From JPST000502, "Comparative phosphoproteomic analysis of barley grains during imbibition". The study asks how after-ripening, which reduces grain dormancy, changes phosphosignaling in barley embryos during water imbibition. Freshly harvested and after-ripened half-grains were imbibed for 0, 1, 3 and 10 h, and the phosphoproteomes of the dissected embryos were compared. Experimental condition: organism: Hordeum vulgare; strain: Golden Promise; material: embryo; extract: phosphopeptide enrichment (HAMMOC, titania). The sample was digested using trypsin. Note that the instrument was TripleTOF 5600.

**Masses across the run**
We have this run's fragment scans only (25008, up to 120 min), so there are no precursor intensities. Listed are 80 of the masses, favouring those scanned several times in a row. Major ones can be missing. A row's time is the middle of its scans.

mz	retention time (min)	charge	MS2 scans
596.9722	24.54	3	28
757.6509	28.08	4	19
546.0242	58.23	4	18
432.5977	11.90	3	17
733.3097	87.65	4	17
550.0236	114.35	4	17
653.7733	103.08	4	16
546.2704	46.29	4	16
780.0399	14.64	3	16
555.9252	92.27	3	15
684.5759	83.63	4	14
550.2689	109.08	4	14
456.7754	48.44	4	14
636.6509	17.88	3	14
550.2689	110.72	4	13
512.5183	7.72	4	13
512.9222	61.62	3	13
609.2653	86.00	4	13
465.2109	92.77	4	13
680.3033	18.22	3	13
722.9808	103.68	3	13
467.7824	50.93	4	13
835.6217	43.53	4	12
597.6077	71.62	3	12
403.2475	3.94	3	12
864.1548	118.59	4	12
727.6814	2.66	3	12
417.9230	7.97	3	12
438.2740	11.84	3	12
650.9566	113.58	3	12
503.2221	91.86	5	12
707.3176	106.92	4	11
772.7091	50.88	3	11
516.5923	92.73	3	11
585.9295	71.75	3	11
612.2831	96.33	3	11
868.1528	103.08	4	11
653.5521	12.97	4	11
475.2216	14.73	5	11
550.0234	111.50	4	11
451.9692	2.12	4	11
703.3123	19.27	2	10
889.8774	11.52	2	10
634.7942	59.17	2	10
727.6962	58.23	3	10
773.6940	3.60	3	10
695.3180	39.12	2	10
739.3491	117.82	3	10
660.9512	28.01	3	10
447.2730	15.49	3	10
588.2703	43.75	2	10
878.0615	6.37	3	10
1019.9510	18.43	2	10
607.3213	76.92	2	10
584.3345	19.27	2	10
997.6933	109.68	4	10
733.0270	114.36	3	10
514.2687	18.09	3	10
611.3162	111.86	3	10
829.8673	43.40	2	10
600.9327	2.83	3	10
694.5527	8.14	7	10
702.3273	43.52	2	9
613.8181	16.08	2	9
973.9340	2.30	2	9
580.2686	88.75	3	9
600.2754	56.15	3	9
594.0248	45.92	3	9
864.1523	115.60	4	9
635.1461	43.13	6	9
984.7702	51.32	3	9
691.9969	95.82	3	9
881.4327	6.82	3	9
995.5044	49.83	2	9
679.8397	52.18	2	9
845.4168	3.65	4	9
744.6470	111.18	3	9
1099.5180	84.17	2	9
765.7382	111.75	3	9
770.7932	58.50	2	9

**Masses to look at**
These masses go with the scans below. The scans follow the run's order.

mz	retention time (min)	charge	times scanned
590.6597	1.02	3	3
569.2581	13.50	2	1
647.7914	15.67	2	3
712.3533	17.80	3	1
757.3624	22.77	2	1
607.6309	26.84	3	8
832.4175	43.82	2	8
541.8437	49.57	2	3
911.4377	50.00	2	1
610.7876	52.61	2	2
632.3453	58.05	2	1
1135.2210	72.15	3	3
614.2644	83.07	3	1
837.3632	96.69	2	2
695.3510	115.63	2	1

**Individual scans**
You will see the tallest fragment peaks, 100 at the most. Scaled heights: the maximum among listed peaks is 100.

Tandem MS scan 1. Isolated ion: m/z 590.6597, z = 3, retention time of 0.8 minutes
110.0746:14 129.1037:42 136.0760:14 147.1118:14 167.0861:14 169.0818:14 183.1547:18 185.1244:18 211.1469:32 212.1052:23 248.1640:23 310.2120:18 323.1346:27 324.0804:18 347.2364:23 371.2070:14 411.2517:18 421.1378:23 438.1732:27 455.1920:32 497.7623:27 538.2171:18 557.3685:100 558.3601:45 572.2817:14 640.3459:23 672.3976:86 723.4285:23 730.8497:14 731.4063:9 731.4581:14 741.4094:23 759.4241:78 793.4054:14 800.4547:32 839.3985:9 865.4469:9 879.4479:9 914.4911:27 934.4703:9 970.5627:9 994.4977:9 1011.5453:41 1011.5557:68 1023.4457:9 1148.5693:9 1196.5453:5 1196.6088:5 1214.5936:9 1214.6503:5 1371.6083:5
Candidate peptides:
1) KLSVETTPNQDPLVTK - good
Annotated peaks:
  557.3685 y5
  672.3976 y6
  759.4241 b7
  129.1037 y1-H2O
  1011.5453 y9
  455.1920 int PNQD
  800.4547 y7
  497.7623 y9-NH3^2+
  914.4911 y8
  248.1640 y2
  741.4094 b7-H2O
  310.2120 int PLV
  371.2070 b7-H2O^2+
  147.1118 y1
  1196.6088 y11-NH3

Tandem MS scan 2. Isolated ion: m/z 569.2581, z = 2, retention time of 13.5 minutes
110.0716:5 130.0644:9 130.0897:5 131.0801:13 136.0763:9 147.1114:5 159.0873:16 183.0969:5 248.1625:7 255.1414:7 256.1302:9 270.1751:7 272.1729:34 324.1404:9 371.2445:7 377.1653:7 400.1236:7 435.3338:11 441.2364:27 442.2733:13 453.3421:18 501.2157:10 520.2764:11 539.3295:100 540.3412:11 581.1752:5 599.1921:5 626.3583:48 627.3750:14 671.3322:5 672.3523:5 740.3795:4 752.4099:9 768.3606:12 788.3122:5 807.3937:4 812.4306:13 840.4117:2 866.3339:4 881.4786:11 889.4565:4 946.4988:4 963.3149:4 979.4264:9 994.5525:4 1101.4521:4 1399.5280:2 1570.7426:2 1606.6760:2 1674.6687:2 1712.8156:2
Candidate peptides:
1) SAS[Phospho]WSPAVPR - good
Annotated peaks:
  539.3295 y5
  626.3583 y6
  272.1729 y2
  441.2364 y8-H3PO4^2+
  812.4306 y7
  442.2733 y4
  131.0801 a2
  768.3606 b8-H3PO4
  881.4786 y8-H3PO4
  520.2764 precursor-H3PO4^2+
  501.2157 b5-H3PO4
  979.4264 y8
  255.1414 y2-NH3
  371.2445 y3
  581.1752 b5-H2O
  599.1921 b5
  866.3339 b8

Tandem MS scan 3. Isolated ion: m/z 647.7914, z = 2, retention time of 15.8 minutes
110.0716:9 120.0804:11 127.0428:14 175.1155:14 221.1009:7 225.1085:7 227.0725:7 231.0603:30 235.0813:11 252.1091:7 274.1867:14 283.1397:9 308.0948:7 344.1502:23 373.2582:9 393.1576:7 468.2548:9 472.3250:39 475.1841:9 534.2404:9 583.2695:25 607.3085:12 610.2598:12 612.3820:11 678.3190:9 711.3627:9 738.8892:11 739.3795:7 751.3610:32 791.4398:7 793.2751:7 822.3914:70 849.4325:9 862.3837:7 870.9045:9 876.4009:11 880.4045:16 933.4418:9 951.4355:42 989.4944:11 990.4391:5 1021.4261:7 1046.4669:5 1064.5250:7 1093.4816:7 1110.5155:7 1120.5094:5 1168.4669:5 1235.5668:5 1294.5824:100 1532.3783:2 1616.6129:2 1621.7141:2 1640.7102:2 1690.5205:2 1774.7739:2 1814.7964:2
Candidate peptides:
1) DDIAC[Glutathione]VVVR - tentative
2) DDLAC[Glutathione]VVVR - tentative
Mass alone cannot separate the I and L versions.
Annotated peaks (first sequence):
  1294.5824 precursor
  951.4355 y6
  472.3250 y4
  231.0603 b2
  344.1502 b3
  880.4045 y5
  274.1867 y2
  175.1155 y1
  373.2582 y3
  1064.5250 y7

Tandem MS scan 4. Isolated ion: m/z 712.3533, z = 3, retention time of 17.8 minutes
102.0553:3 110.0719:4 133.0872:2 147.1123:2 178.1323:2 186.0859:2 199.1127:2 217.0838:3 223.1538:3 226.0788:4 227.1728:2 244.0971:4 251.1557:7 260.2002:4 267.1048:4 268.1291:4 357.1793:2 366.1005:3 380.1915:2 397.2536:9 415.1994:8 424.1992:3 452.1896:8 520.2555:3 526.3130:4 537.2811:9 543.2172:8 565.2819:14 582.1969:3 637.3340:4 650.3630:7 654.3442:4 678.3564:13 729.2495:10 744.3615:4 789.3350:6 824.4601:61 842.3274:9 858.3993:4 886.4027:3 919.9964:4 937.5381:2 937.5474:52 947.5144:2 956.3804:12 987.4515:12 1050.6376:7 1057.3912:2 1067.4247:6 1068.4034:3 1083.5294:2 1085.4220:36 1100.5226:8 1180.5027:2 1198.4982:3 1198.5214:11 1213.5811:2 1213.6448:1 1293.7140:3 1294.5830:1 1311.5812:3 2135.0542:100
Candidate peptides:
1) TPS[Phospho]FSELNEILLGQEHLK - fair
2) T[Phospho]PSFSELNEILLGQEHLK - speculative
The fragments leave the site open.
Annotated peaks (first sequence):
  824.4601 y7
  937.5474 y8
  1085.4220 b9
  987.4515 b9-H3PO4
  956.3804 b8
  729.2495 b6
  842.3274 b7
  397.2536 y3
  415.1994 b4-H3PO4
  452.1896 int GQEH
  1100.5226 b10-H3PO4
  1050.6376 y9
  1067.4247 b9-H2O
  858.3993 b8-H3PO4
  110.0719 immonium H
  637.3340 y5-NH3
  919.9964 y16-H3PO4^2+
  268.1291 b3-H3PO4
  744.3615 b7-H3PO4
  654.3442 y5
  260.2002 y2
  582.1969 b5-H2O
  1198.4982 b10
  1311.5812 b11
  102.0553 immonium E
  1068.4034 b9-NH3
  366.1005 b3
  1293.7140 y11
  227.1728 int IL
  380.1915 int EHL
  147.1123 y1
  1180.5027 b10-H2O
  186.0859 int GQ
  1294.5830 b11-NH3

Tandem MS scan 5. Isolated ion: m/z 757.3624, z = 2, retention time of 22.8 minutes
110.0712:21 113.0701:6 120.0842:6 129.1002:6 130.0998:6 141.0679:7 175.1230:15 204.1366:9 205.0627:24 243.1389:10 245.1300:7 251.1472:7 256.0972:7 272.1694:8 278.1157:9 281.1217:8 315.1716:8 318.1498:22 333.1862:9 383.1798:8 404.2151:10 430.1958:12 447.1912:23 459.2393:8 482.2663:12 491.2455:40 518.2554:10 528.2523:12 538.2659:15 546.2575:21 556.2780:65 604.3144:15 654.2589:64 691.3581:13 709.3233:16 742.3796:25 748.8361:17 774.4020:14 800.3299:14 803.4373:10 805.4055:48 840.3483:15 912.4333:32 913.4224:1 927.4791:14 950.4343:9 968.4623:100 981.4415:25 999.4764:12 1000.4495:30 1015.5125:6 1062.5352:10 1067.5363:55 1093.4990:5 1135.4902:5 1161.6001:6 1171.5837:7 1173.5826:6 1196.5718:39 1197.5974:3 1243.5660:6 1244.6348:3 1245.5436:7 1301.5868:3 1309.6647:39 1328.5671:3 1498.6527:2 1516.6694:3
Candidate peptides:
1) GM[Oxidation]LEVYNSLSAEGK - firm
Annotated peaks:
  968.4623 y9
  1067.5363 y10
  805.4055 y8
  491.2455 y5
  1196.5718 y11
  1309.6647 y12
  205.0627 b2
  447.1912 b4
  318.1498 b3
  546.2575 b5
  748.8361 precursor-NH3^2+
  709.3233 b6
  691.3581 y7
  528.2523 b5-H2O
  404.2151 y4
  204.1366 y2
  278.1157 int YN
  315.1716 y3-H2O
  1093.4990 b10-NH3

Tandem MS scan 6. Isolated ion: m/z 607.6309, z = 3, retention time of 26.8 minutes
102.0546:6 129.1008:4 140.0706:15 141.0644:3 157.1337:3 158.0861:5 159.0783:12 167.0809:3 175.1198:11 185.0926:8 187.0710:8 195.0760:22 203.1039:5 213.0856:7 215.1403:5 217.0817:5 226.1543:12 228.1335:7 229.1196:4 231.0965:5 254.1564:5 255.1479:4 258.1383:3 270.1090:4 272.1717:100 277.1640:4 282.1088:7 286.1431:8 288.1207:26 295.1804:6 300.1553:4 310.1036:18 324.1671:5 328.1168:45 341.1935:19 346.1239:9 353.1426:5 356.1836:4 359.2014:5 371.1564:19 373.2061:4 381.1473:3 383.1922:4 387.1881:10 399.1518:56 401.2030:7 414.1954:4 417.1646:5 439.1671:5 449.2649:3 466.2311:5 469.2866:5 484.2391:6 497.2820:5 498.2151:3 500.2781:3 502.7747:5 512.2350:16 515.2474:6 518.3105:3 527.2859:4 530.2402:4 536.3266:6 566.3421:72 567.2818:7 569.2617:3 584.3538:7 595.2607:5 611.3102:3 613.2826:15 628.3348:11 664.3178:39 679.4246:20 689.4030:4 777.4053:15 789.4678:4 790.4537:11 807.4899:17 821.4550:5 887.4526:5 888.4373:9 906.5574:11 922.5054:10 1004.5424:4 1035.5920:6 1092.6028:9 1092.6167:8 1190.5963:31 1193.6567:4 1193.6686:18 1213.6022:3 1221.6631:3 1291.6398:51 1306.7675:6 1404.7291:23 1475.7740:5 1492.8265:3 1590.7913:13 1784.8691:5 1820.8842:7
Candidate peptides:
1) ETDALTGEVQLPKS[Phospho]PR - firm
Annotated peaks:
  272.1717 y2
  566.3421 y5-H3PO4
  399.1518 b4-H2O
  1291.6398 y11
  328.1168 b3-H2O
  664.3178 y5
  1190.5963 y10
  288.1207 int TDA
  1404.7291 y12
  679.4246 y6-H3PO4
  341.1935 y3-H3PO4
  1193.6686 y11-H3PO4
  807.4899 y7-H3PO4
  512.2350 b5-H2O
  777.4053 y6
  613.2826 b6-H2O
  1590.7913 y14
  226.1543 int PK
  159.0783 int TG
  906.5574 y8-H3PO4
  175.1198 y1
  387.1881 int TGEV
  888.4373 y7-NH3
  346.1239 b3
  187.0710 int DA
  1092.6167 y10-H3PO4
  401.2030 int TDAL
  228.1335 int VQ
  567.2818 y9^2+
  213.0856 b2-H2O
  1820.8842 precursor
  1306.7675 y12-H3PO4
  102.0546 a1
  1035.5920 y9-H3PO4
  215.1403 int LT
  417.1646 b4
  231.0965 b2
  439.1671 y3
  887.4526 y7-H2O
  203.1039 a2
  1475.7740 y13
  469.2866 y4-H3PO4
  217.0817 int TD
  502.7747 y8^2+
  270.1090 int TDA-H2O
  689.4030 y13-H3PO4^2+
  229.1196 int EV
  530.2402 b5
  1004.5424 y8
  300.1553 int DAL
  255.1479 y2-NH3
  518.3105 y9-H3PO4^2+
  1492.8265 y14-H3PO4
  141.0644 int TG-H2O

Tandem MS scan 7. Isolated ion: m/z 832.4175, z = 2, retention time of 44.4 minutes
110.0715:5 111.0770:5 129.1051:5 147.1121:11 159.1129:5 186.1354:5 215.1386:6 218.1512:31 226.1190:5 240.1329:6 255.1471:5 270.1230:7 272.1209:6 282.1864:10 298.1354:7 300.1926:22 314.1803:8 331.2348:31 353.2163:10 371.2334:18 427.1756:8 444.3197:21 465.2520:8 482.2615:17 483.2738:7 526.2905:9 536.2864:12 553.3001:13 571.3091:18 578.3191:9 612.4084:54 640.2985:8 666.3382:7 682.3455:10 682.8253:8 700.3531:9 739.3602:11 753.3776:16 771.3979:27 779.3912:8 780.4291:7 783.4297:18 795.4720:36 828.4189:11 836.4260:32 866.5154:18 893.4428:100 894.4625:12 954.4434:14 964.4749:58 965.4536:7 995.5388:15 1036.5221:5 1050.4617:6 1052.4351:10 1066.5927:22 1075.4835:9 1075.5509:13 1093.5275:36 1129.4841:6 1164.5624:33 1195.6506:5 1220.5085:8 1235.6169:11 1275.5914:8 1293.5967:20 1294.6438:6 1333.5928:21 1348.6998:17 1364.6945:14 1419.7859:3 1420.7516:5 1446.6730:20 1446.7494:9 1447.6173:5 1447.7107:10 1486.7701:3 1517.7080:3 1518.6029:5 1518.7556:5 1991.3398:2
Candidate peptides:
1) SVIAEAEAGGS[Phospho]PALIAK - firm
Annotated peaks:
  893.4428 y9
  964.4749 y10
  612.4084 y6
  1093.5275 y11
  795.4720 y9-H3PO4
  1164.5624 y12
  836.4260 y8
  218.1512 y2
  331.2348 y3
  771.3979 b8
  1066.5927 y12-H3PO4
  300.1926 b3
  1333.5928 b14
  444.3197 y4
  1446.6730 b15
  1293.5967 y13
  783.4297 precursor-H3PO4^2+
  371.2334 b4
  571.3091 b6
  866.5154 y10-H3PO4
  1348.6998 b15-H3PO4
  482.2615 b5-H2O
  753.3776 b8-H2O
  995.5388 y11-H3PO4
  954.4434 b11-H3PO4
  553.3001 b6-H2O
  828.4189 b9
  147.1121 y1
  739.3602 y15^2+
  1235.6169 b14-H3PO4
  1052.4351 b11
  682.3455 b7-H2O
  282.1864 b3-H2O
  353.2163 b4-H2O
  700.3531 b7
  682.8253 y14^2+
  779.3912 y7
  1220.5085 b13
  1275.5914 y13-H2O
  1195.6506 y13-H3PO4
  159.1129 a2
  1517.7080 b16

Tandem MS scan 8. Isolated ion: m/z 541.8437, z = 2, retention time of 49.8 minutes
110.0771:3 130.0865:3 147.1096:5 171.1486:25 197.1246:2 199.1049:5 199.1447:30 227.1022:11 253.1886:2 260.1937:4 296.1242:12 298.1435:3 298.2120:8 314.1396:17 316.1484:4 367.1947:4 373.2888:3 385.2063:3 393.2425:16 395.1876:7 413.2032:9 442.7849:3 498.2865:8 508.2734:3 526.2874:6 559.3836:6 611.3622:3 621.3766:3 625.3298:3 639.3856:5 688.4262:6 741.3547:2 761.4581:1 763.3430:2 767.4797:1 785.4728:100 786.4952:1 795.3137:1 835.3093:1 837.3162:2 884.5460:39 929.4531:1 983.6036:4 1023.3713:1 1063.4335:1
Candidate peptides:
1) VVVPESVLLK - firm
Annotated peaks:
  785.4728 y7
  884.5460 y8
  199.1447 b2
  171.1486 a2
  393.2425 y7^2+
  227.1022 int PE
  413.2032 int VPES
  298.2120 b3
  559.3836 y5
  526.2874 int PESVL
  688.4262 y6
  316.1484 int ESV
  260.1937 y2
  983.6036 y9
  130.0865 y1-NH3
  442.7849 y8^2+
  767.4797 y7-H2O

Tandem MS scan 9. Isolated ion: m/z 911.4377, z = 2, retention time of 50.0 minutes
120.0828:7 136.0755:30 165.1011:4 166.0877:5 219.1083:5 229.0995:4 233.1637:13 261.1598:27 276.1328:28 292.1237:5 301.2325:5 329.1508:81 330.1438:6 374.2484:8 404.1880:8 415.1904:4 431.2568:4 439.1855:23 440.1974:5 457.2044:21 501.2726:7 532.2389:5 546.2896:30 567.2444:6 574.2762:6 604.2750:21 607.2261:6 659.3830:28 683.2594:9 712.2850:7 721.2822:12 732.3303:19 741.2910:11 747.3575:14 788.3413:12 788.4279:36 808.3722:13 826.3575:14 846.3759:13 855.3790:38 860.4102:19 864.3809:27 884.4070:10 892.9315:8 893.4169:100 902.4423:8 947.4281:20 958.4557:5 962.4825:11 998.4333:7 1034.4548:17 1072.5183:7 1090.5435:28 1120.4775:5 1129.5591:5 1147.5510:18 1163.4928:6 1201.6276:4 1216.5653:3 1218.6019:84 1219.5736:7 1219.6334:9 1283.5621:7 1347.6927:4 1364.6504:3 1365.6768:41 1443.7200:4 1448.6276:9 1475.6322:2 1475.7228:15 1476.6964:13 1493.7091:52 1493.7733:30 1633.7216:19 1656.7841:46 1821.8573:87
Candidate peptides:
1) FLIGDIESSQGAFQYF - firm
Annotated peaks:
  1821.8573 precursor
  1218.6019 b12
  329.1508 y2
  1493.7091 b14
  1656.7841 b15
  1365.6768 b13
  788.4279 b7
  546.2896 b5
  136.0755 immonium Y
  276.1328 int FQ
  1090.5435 b10
  659.3830 b6
  261.1598 b2
  457.2044 y3
  604.2750 y4
  947.4281 y8
  732.3303 y6
  860.4102 y7
  1147.5510 b11
  1034.4548 y9
  1475.7228 b14-H2O
  1476.6964 b14-NH3
  233.1637 a2
  962.4825 b9
  1448.6276 y13
  902.4423 precursor-H2O^2+
  374.2484 b3
  120.0828 immonium F
  1072.5183 b10-H2O
  1163.4928 y10
  166.0877 y1
  1129.5591 b11-H2O
  431.2568 b4

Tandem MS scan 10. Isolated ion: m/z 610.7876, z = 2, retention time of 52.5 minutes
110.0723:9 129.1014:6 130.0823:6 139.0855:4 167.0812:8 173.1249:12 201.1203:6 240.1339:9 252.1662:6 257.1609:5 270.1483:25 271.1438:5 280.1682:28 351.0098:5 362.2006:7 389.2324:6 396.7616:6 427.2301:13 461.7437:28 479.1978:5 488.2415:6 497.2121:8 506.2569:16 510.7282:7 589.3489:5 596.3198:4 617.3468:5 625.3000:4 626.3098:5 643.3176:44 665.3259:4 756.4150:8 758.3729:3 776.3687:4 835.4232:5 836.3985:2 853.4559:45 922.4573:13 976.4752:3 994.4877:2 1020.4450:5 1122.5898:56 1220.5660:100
Candidate peptides:
1) SLS[Phospho]PLHGSSQK - firm
Annotated peaks:
  1220.5660 precursor
  853.4559 y8
  643.3176 y6
  461.7437 y9-H3PO4^2+
  270.1483 b3-H3PO4
  506.2569 y5
  427.2301 y8^2+
  922.4573 y9-H3PO4
  110.0723 immonium H
  756.4150 y7
  362.2006 y3
  510.7282 y9^2+
  488.2415 y5-H2O
  129.1014 y1-H2O
  201.1203 b2
  257.1609 y2-H2O
  617.3468 b6-H3PO4
  1020.4450 y9
  625.3000 y6-H2O
  976.4752 b10-H3PO4

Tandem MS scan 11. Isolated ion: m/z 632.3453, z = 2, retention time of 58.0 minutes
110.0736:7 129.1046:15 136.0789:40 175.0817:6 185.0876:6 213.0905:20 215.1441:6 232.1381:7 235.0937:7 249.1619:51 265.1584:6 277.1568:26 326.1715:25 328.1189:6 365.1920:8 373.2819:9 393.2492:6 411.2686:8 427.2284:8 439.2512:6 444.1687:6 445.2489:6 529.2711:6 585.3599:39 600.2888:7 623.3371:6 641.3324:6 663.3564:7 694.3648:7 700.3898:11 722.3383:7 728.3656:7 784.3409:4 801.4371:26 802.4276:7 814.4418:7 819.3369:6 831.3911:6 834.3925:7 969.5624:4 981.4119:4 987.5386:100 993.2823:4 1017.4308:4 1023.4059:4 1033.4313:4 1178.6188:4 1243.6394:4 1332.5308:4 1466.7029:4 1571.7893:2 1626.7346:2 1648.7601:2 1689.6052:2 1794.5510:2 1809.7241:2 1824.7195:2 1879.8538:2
Candidate peptides:
1) YLSVTDPDLLK - fair
2) YLSVTDPDLIK - speculative
Mass alone cannot separate the I and L versions.
Annotated peaks (first sequence):
  987.5386 y9
  249.1619 a2
  585.3599 y5
  277.1568 b2
  801.4371 y7
  326.1715 int PDL
  700.3898 y6
  373.2819 y3
  623.3371 precursor-H2O^2+
  445.2489 b4-H2O

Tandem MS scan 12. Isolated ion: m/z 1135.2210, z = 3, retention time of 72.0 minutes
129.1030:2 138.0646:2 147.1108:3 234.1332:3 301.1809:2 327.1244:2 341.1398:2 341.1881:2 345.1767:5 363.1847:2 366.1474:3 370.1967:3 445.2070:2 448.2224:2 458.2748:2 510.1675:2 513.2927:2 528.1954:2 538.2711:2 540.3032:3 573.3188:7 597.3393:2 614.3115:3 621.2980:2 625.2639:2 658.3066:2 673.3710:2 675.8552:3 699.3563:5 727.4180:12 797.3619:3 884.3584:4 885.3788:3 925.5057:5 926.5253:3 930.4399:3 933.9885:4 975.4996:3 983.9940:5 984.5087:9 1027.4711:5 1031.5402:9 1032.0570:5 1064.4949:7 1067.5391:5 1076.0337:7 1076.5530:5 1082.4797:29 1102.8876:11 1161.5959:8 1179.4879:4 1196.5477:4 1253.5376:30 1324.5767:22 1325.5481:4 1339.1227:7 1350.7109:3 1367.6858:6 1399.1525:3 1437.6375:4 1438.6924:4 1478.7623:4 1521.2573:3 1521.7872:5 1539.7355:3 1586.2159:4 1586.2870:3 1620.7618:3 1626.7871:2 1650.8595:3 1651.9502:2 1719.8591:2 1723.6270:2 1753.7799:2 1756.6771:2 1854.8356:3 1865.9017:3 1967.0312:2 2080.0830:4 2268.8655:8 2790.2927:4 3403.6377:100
Candidate peptides:
1) LHTYVLPTPNDVQATSQTIAGNPTSGS[Phospho]PIESK - good
Annotated peaks:
  3403.6377 precursor
  1253.5376 y12
  1082.4797 y10
  1324.5767 y13
  727.4180 b6
  1031.5402 b19-H2O^2+
  984.5087 y10-H3PO4
  1161.5959 b22^2+
  573.3188 y5
  1339.1227 y26^2+
  925.5057 b8
  1067.5391 b20-NH3^2+
  983.9940 b18^2+
  699.3563 y7-H3PO4
  345.1767 y3-H2O
  1027.4711 y20^2+
  2790.2927 y27
  1437.6375 y14
  1179.4879 y11-NH3
  1478.7623 b13
  2080.0830 b19
  1350.7109 b12
  975.4996 b18-NH3^2+
  1650.8595 b15
  1854.8356 y18
  147.1108 y1
  675.8552 b12^2+
  1521.2573 b29^2+
  1620.7618 b31-NH3^2+
  1753.7799 y17
  129.1030 y1-H2O
  363.1847 y3
  1719.8591 b16-H2O

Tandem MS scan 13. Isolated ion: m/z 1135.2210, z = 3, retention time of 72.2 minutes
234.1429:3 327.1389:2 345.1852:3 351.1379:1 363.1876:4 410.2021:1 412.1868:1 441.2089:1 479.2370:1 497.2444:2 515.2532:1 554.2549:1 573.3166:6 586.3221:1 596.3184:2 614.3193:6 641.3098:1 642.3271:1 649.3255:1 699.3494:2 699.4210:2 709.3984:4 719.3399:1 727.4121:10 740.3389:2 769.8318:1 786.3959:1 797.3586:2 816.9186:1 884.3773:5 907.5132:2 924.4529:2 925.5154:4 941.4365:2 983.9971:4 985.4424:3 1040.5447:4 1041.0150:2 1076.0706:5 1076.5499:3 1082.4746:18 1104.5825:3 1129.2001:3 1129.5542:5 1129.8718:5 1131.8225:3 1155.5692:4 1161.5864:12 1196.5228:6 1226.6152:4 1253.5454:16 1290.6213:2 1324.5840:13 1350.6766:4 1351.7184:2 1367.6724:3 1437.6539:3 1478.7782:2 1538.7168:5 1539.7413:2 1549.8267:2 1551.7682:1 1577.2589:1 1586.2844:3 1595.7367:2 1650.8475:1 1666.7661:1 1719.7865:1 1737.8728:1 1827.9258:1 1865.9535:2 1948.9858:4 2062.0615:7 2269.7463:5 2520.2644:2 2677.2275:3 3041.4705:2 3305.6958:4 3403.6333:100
Same precursor as scan 12 and at about the same time. The peaks in common include that scan's b18^2+, b22^2+, y3, y5, y10, y12, y13 and y14.
Candidate peptides:
1) LHTYVLPTPNDVQATSQTIAGNPTSGS[Phospho]PIESK - good
2) LHTYVLPTPNDVQATSQTIAGNPTS[Phospho]GSPIESK - speculative
The fragments leave the site open.
Annotated peaks (first sequence):
  3403.6333 precursor
  1082.4746 y10
  1253.5454 y12
  1324.5840 y13
  1161.5864 b22^2+
  727.4121 b6
  2062.0615 b19-H2O
  573.3166 y5
  1196.5228 y11
  614.3193 b5
  1129.5542 precursor-NH3^3+
  884.3773 y8
  1076.0706 b20^2+
  1538.7168 y15
  1040.5447 b19^2+
  983.9971 b18^2+
  1155.5692 y12-H3PO4
  363.1876 y3
  1226.6152 y13-H3PO4
  925.5154 b8
  1948.9858 b18-H2O
  709.3984 b6-H2O
  234.1429 y2
  2677.2275 y26
  1437.6539 y14
  985.4424 y9
  1104.5825 b21^2+
  1129.2001 precursor-H2O^3+
  1478.7782 b13
  797.3586 y7
  1549.8267 b14
  2520.2644 b24
  596.3184 b5-H2O
  3041.4705 b29
  924.4529 b17-H2O^2+
  699.4210 a6
  497.2444 b4-H2O
  907.5132 b8-H2O
  1865.9535 b17
  786.3959 y8-H3PO4
  1650.8475 b15
  410.2021 int PTPN
  554.2549 int PNDVQ
  719.3399 y14^2+
  816.9186 b15-H2O^2+
  1577.2589 y30^2+
  1666.7661 y16
  1737.8728 b16
  1827.9258 y19-H3PO4
  515.2532 b4

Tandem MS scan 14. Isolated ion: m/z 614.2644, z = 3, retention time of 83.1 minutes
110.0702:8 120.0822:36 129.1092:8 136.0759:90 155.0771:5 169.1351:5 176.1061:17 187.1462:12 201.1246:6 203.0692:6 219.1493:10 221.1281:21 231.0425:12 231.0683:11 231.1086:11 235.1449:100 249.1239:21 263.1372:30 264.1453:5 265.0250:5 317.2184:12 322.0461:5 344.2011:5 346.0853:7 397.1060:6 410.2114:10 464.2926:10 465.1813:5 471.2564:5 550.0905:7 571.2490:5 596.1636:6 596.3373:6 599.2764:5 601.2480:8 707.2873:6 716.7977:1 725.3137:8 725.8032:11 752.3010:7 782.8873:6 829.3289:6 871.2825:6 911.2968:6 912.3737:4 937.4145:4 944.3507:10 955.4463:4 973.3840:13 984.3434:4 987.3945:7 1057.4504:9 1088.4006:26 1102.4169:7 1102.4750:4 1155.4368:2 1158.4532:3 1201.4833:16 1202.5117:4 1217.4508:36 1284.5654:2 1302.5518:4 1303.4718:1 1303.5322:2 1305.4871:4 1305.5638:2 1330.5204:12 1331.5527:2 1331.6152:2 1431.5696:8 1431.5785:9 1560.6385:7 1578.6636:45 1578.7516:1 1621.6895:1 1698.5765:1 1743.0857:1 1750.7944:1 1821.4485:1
Candidate peptides:
1) YVFTIDDDC[Glutathione]FVAK - good
Annotated peaks:
  235.1449 a2
  136.0759 immonium Y
  1578.6636 y11
  1217.4508 y8
  120.0822 immonium F
  263.1372 b2
  221.1281 int FT-CO
  249.1239 int FT
  1330.5204 y9
  317.2184 y3
  410.2114 b3
  464.2926 y4
  1431.5785 y10
  1560.6385 y11-H2O
  987.3945 y6
  1102.4169 y7
  707.2873 y10-H2O^2+
  201.1246 y2-NH3

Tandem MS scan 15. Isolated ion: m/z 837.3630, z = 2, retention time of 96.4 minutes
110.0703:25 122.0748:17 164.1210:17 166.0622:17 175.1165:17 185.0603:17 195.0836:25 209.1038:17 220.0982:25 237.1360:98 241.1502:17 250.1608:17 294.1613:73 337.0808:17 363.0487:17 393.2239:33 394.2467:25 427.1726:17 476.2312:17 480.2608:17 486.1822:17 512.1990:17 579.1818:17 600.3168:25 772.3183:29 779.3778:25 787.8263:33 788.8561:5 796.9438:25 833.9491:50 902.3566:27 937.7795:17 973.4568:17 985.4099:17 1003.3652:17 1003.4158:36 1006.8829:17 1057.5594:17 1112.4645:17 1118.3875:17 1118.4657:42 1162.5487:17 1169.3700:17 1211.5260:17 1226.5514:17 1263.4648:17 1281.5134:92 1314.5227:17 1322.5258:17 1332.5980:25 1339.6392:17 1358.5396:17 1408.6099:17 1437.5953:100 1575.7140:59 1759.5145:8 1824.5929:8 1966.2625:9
Candidate peptides:
1) VHGVYDGSSPY[Phospho]STPK - fair
2) VHGVYDGSSPYST[Phospho]PK - speculative
The fragments leave the site open.
Annotated peaks (first sequence):
  1437.5953 y13
  237.1360 b2
  1281.5134 y11
  294.1613 b3
  1003.4158 y9
  393.2239 b4
  787.8263 y14^2+
  772.3183 y6
  110.0703 immonium H
  985.4099 y9-H2O

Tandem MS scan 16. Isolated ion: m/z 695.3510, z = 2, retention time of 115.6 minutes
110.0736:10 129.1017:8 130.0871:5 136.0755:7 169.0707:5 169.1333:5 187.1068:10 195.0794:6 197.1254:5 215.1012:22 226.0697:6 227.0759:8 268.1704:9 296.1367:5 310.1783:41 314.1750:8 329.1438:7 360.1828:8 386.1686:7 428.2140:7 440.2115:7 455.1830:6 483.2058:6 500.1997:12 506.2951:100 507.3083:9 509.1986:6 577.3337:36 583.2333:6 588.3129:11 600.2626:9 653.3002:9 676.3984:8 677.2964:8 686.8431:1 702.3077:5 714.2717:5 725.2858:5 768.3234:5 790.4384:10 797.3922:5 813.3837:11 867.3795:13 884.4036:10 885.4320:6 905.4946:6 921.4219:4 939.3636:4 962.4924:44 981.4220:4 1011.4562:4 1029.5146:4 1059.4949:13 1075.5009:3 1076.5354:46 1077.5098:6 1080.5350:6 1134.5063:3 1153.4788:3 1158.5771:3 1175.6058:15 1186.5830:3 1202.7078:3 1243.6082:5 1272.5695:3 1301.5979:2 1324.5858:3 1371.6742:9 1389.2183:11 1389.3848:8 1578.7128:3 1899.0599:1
Candidate peptides:
1) VDVNGDNVAPVYK - firm
Annotated peaks:
  506.2951 y4
  1076.5354 y10
  962.4924 y9
  310.1783 y2
  577.3337 y5
  215.1012 b2
  1175.6058 y11
  1059.4949 y10-NH3
  867.3795 b9-NH3
  588.3129 y11^2+
  813.3837 b8
  884.4036 b9
  187.1068 a2
  790.4384 y7
  600.2626 b6
  676.3984 y6
  129.1017 y1-H2O
  314.1750 b3
  386.1686 int DVNG
  136.0755 immonium Y
  329.1438 int DVN
  428.2140 b4
  1080.5350 b11
  583.2333 b6-NH3
  1243.6082 b12
  130.0871 y1-NH3
  1158.5771 y11-NH3
  686.8431 precursor-NH3^2+

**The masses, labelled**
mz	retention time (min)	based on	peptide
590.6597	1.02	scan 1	KLSVETTPNQDPLVTK
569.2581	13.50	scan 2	SAS[Phospho]WSPAVPR
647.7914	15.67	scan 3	DDIAC[Glutathione]VVVR (I or L uncertain)
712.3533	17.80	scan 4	TPS[Phospho]FSELNEILLGQEHLK (site uncertain)
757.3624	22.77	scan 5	GM[Oxidation]LEVYNSLSAEGK
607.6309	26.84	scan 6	ETDALTGEVQLPKS[Phospho]PR
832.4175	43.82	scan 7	SVIAEAEAGGS[Phospho]PALIAK
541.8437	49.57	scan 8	VVVPESVLLK
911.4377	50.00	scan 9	FLIGDIESSQGAFQYF
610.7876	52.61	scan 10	SLS[Phospho]PLHGSSQK
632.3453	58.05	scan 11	YLSVTDPDLLK (I or L uncertain)
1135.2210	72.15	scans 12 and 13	LHTYVLPTPNDVQATSQTIAGNPTSGS[Phospho]PIESK (site uncertain)
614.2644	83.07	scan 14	YVFTIDDDC[Glutathione]FVAK
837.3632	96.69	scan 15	VHGVYDGSSPY[Phospho]STPK (uncertain)
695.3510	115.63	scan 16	VDVNGDNVAPVYK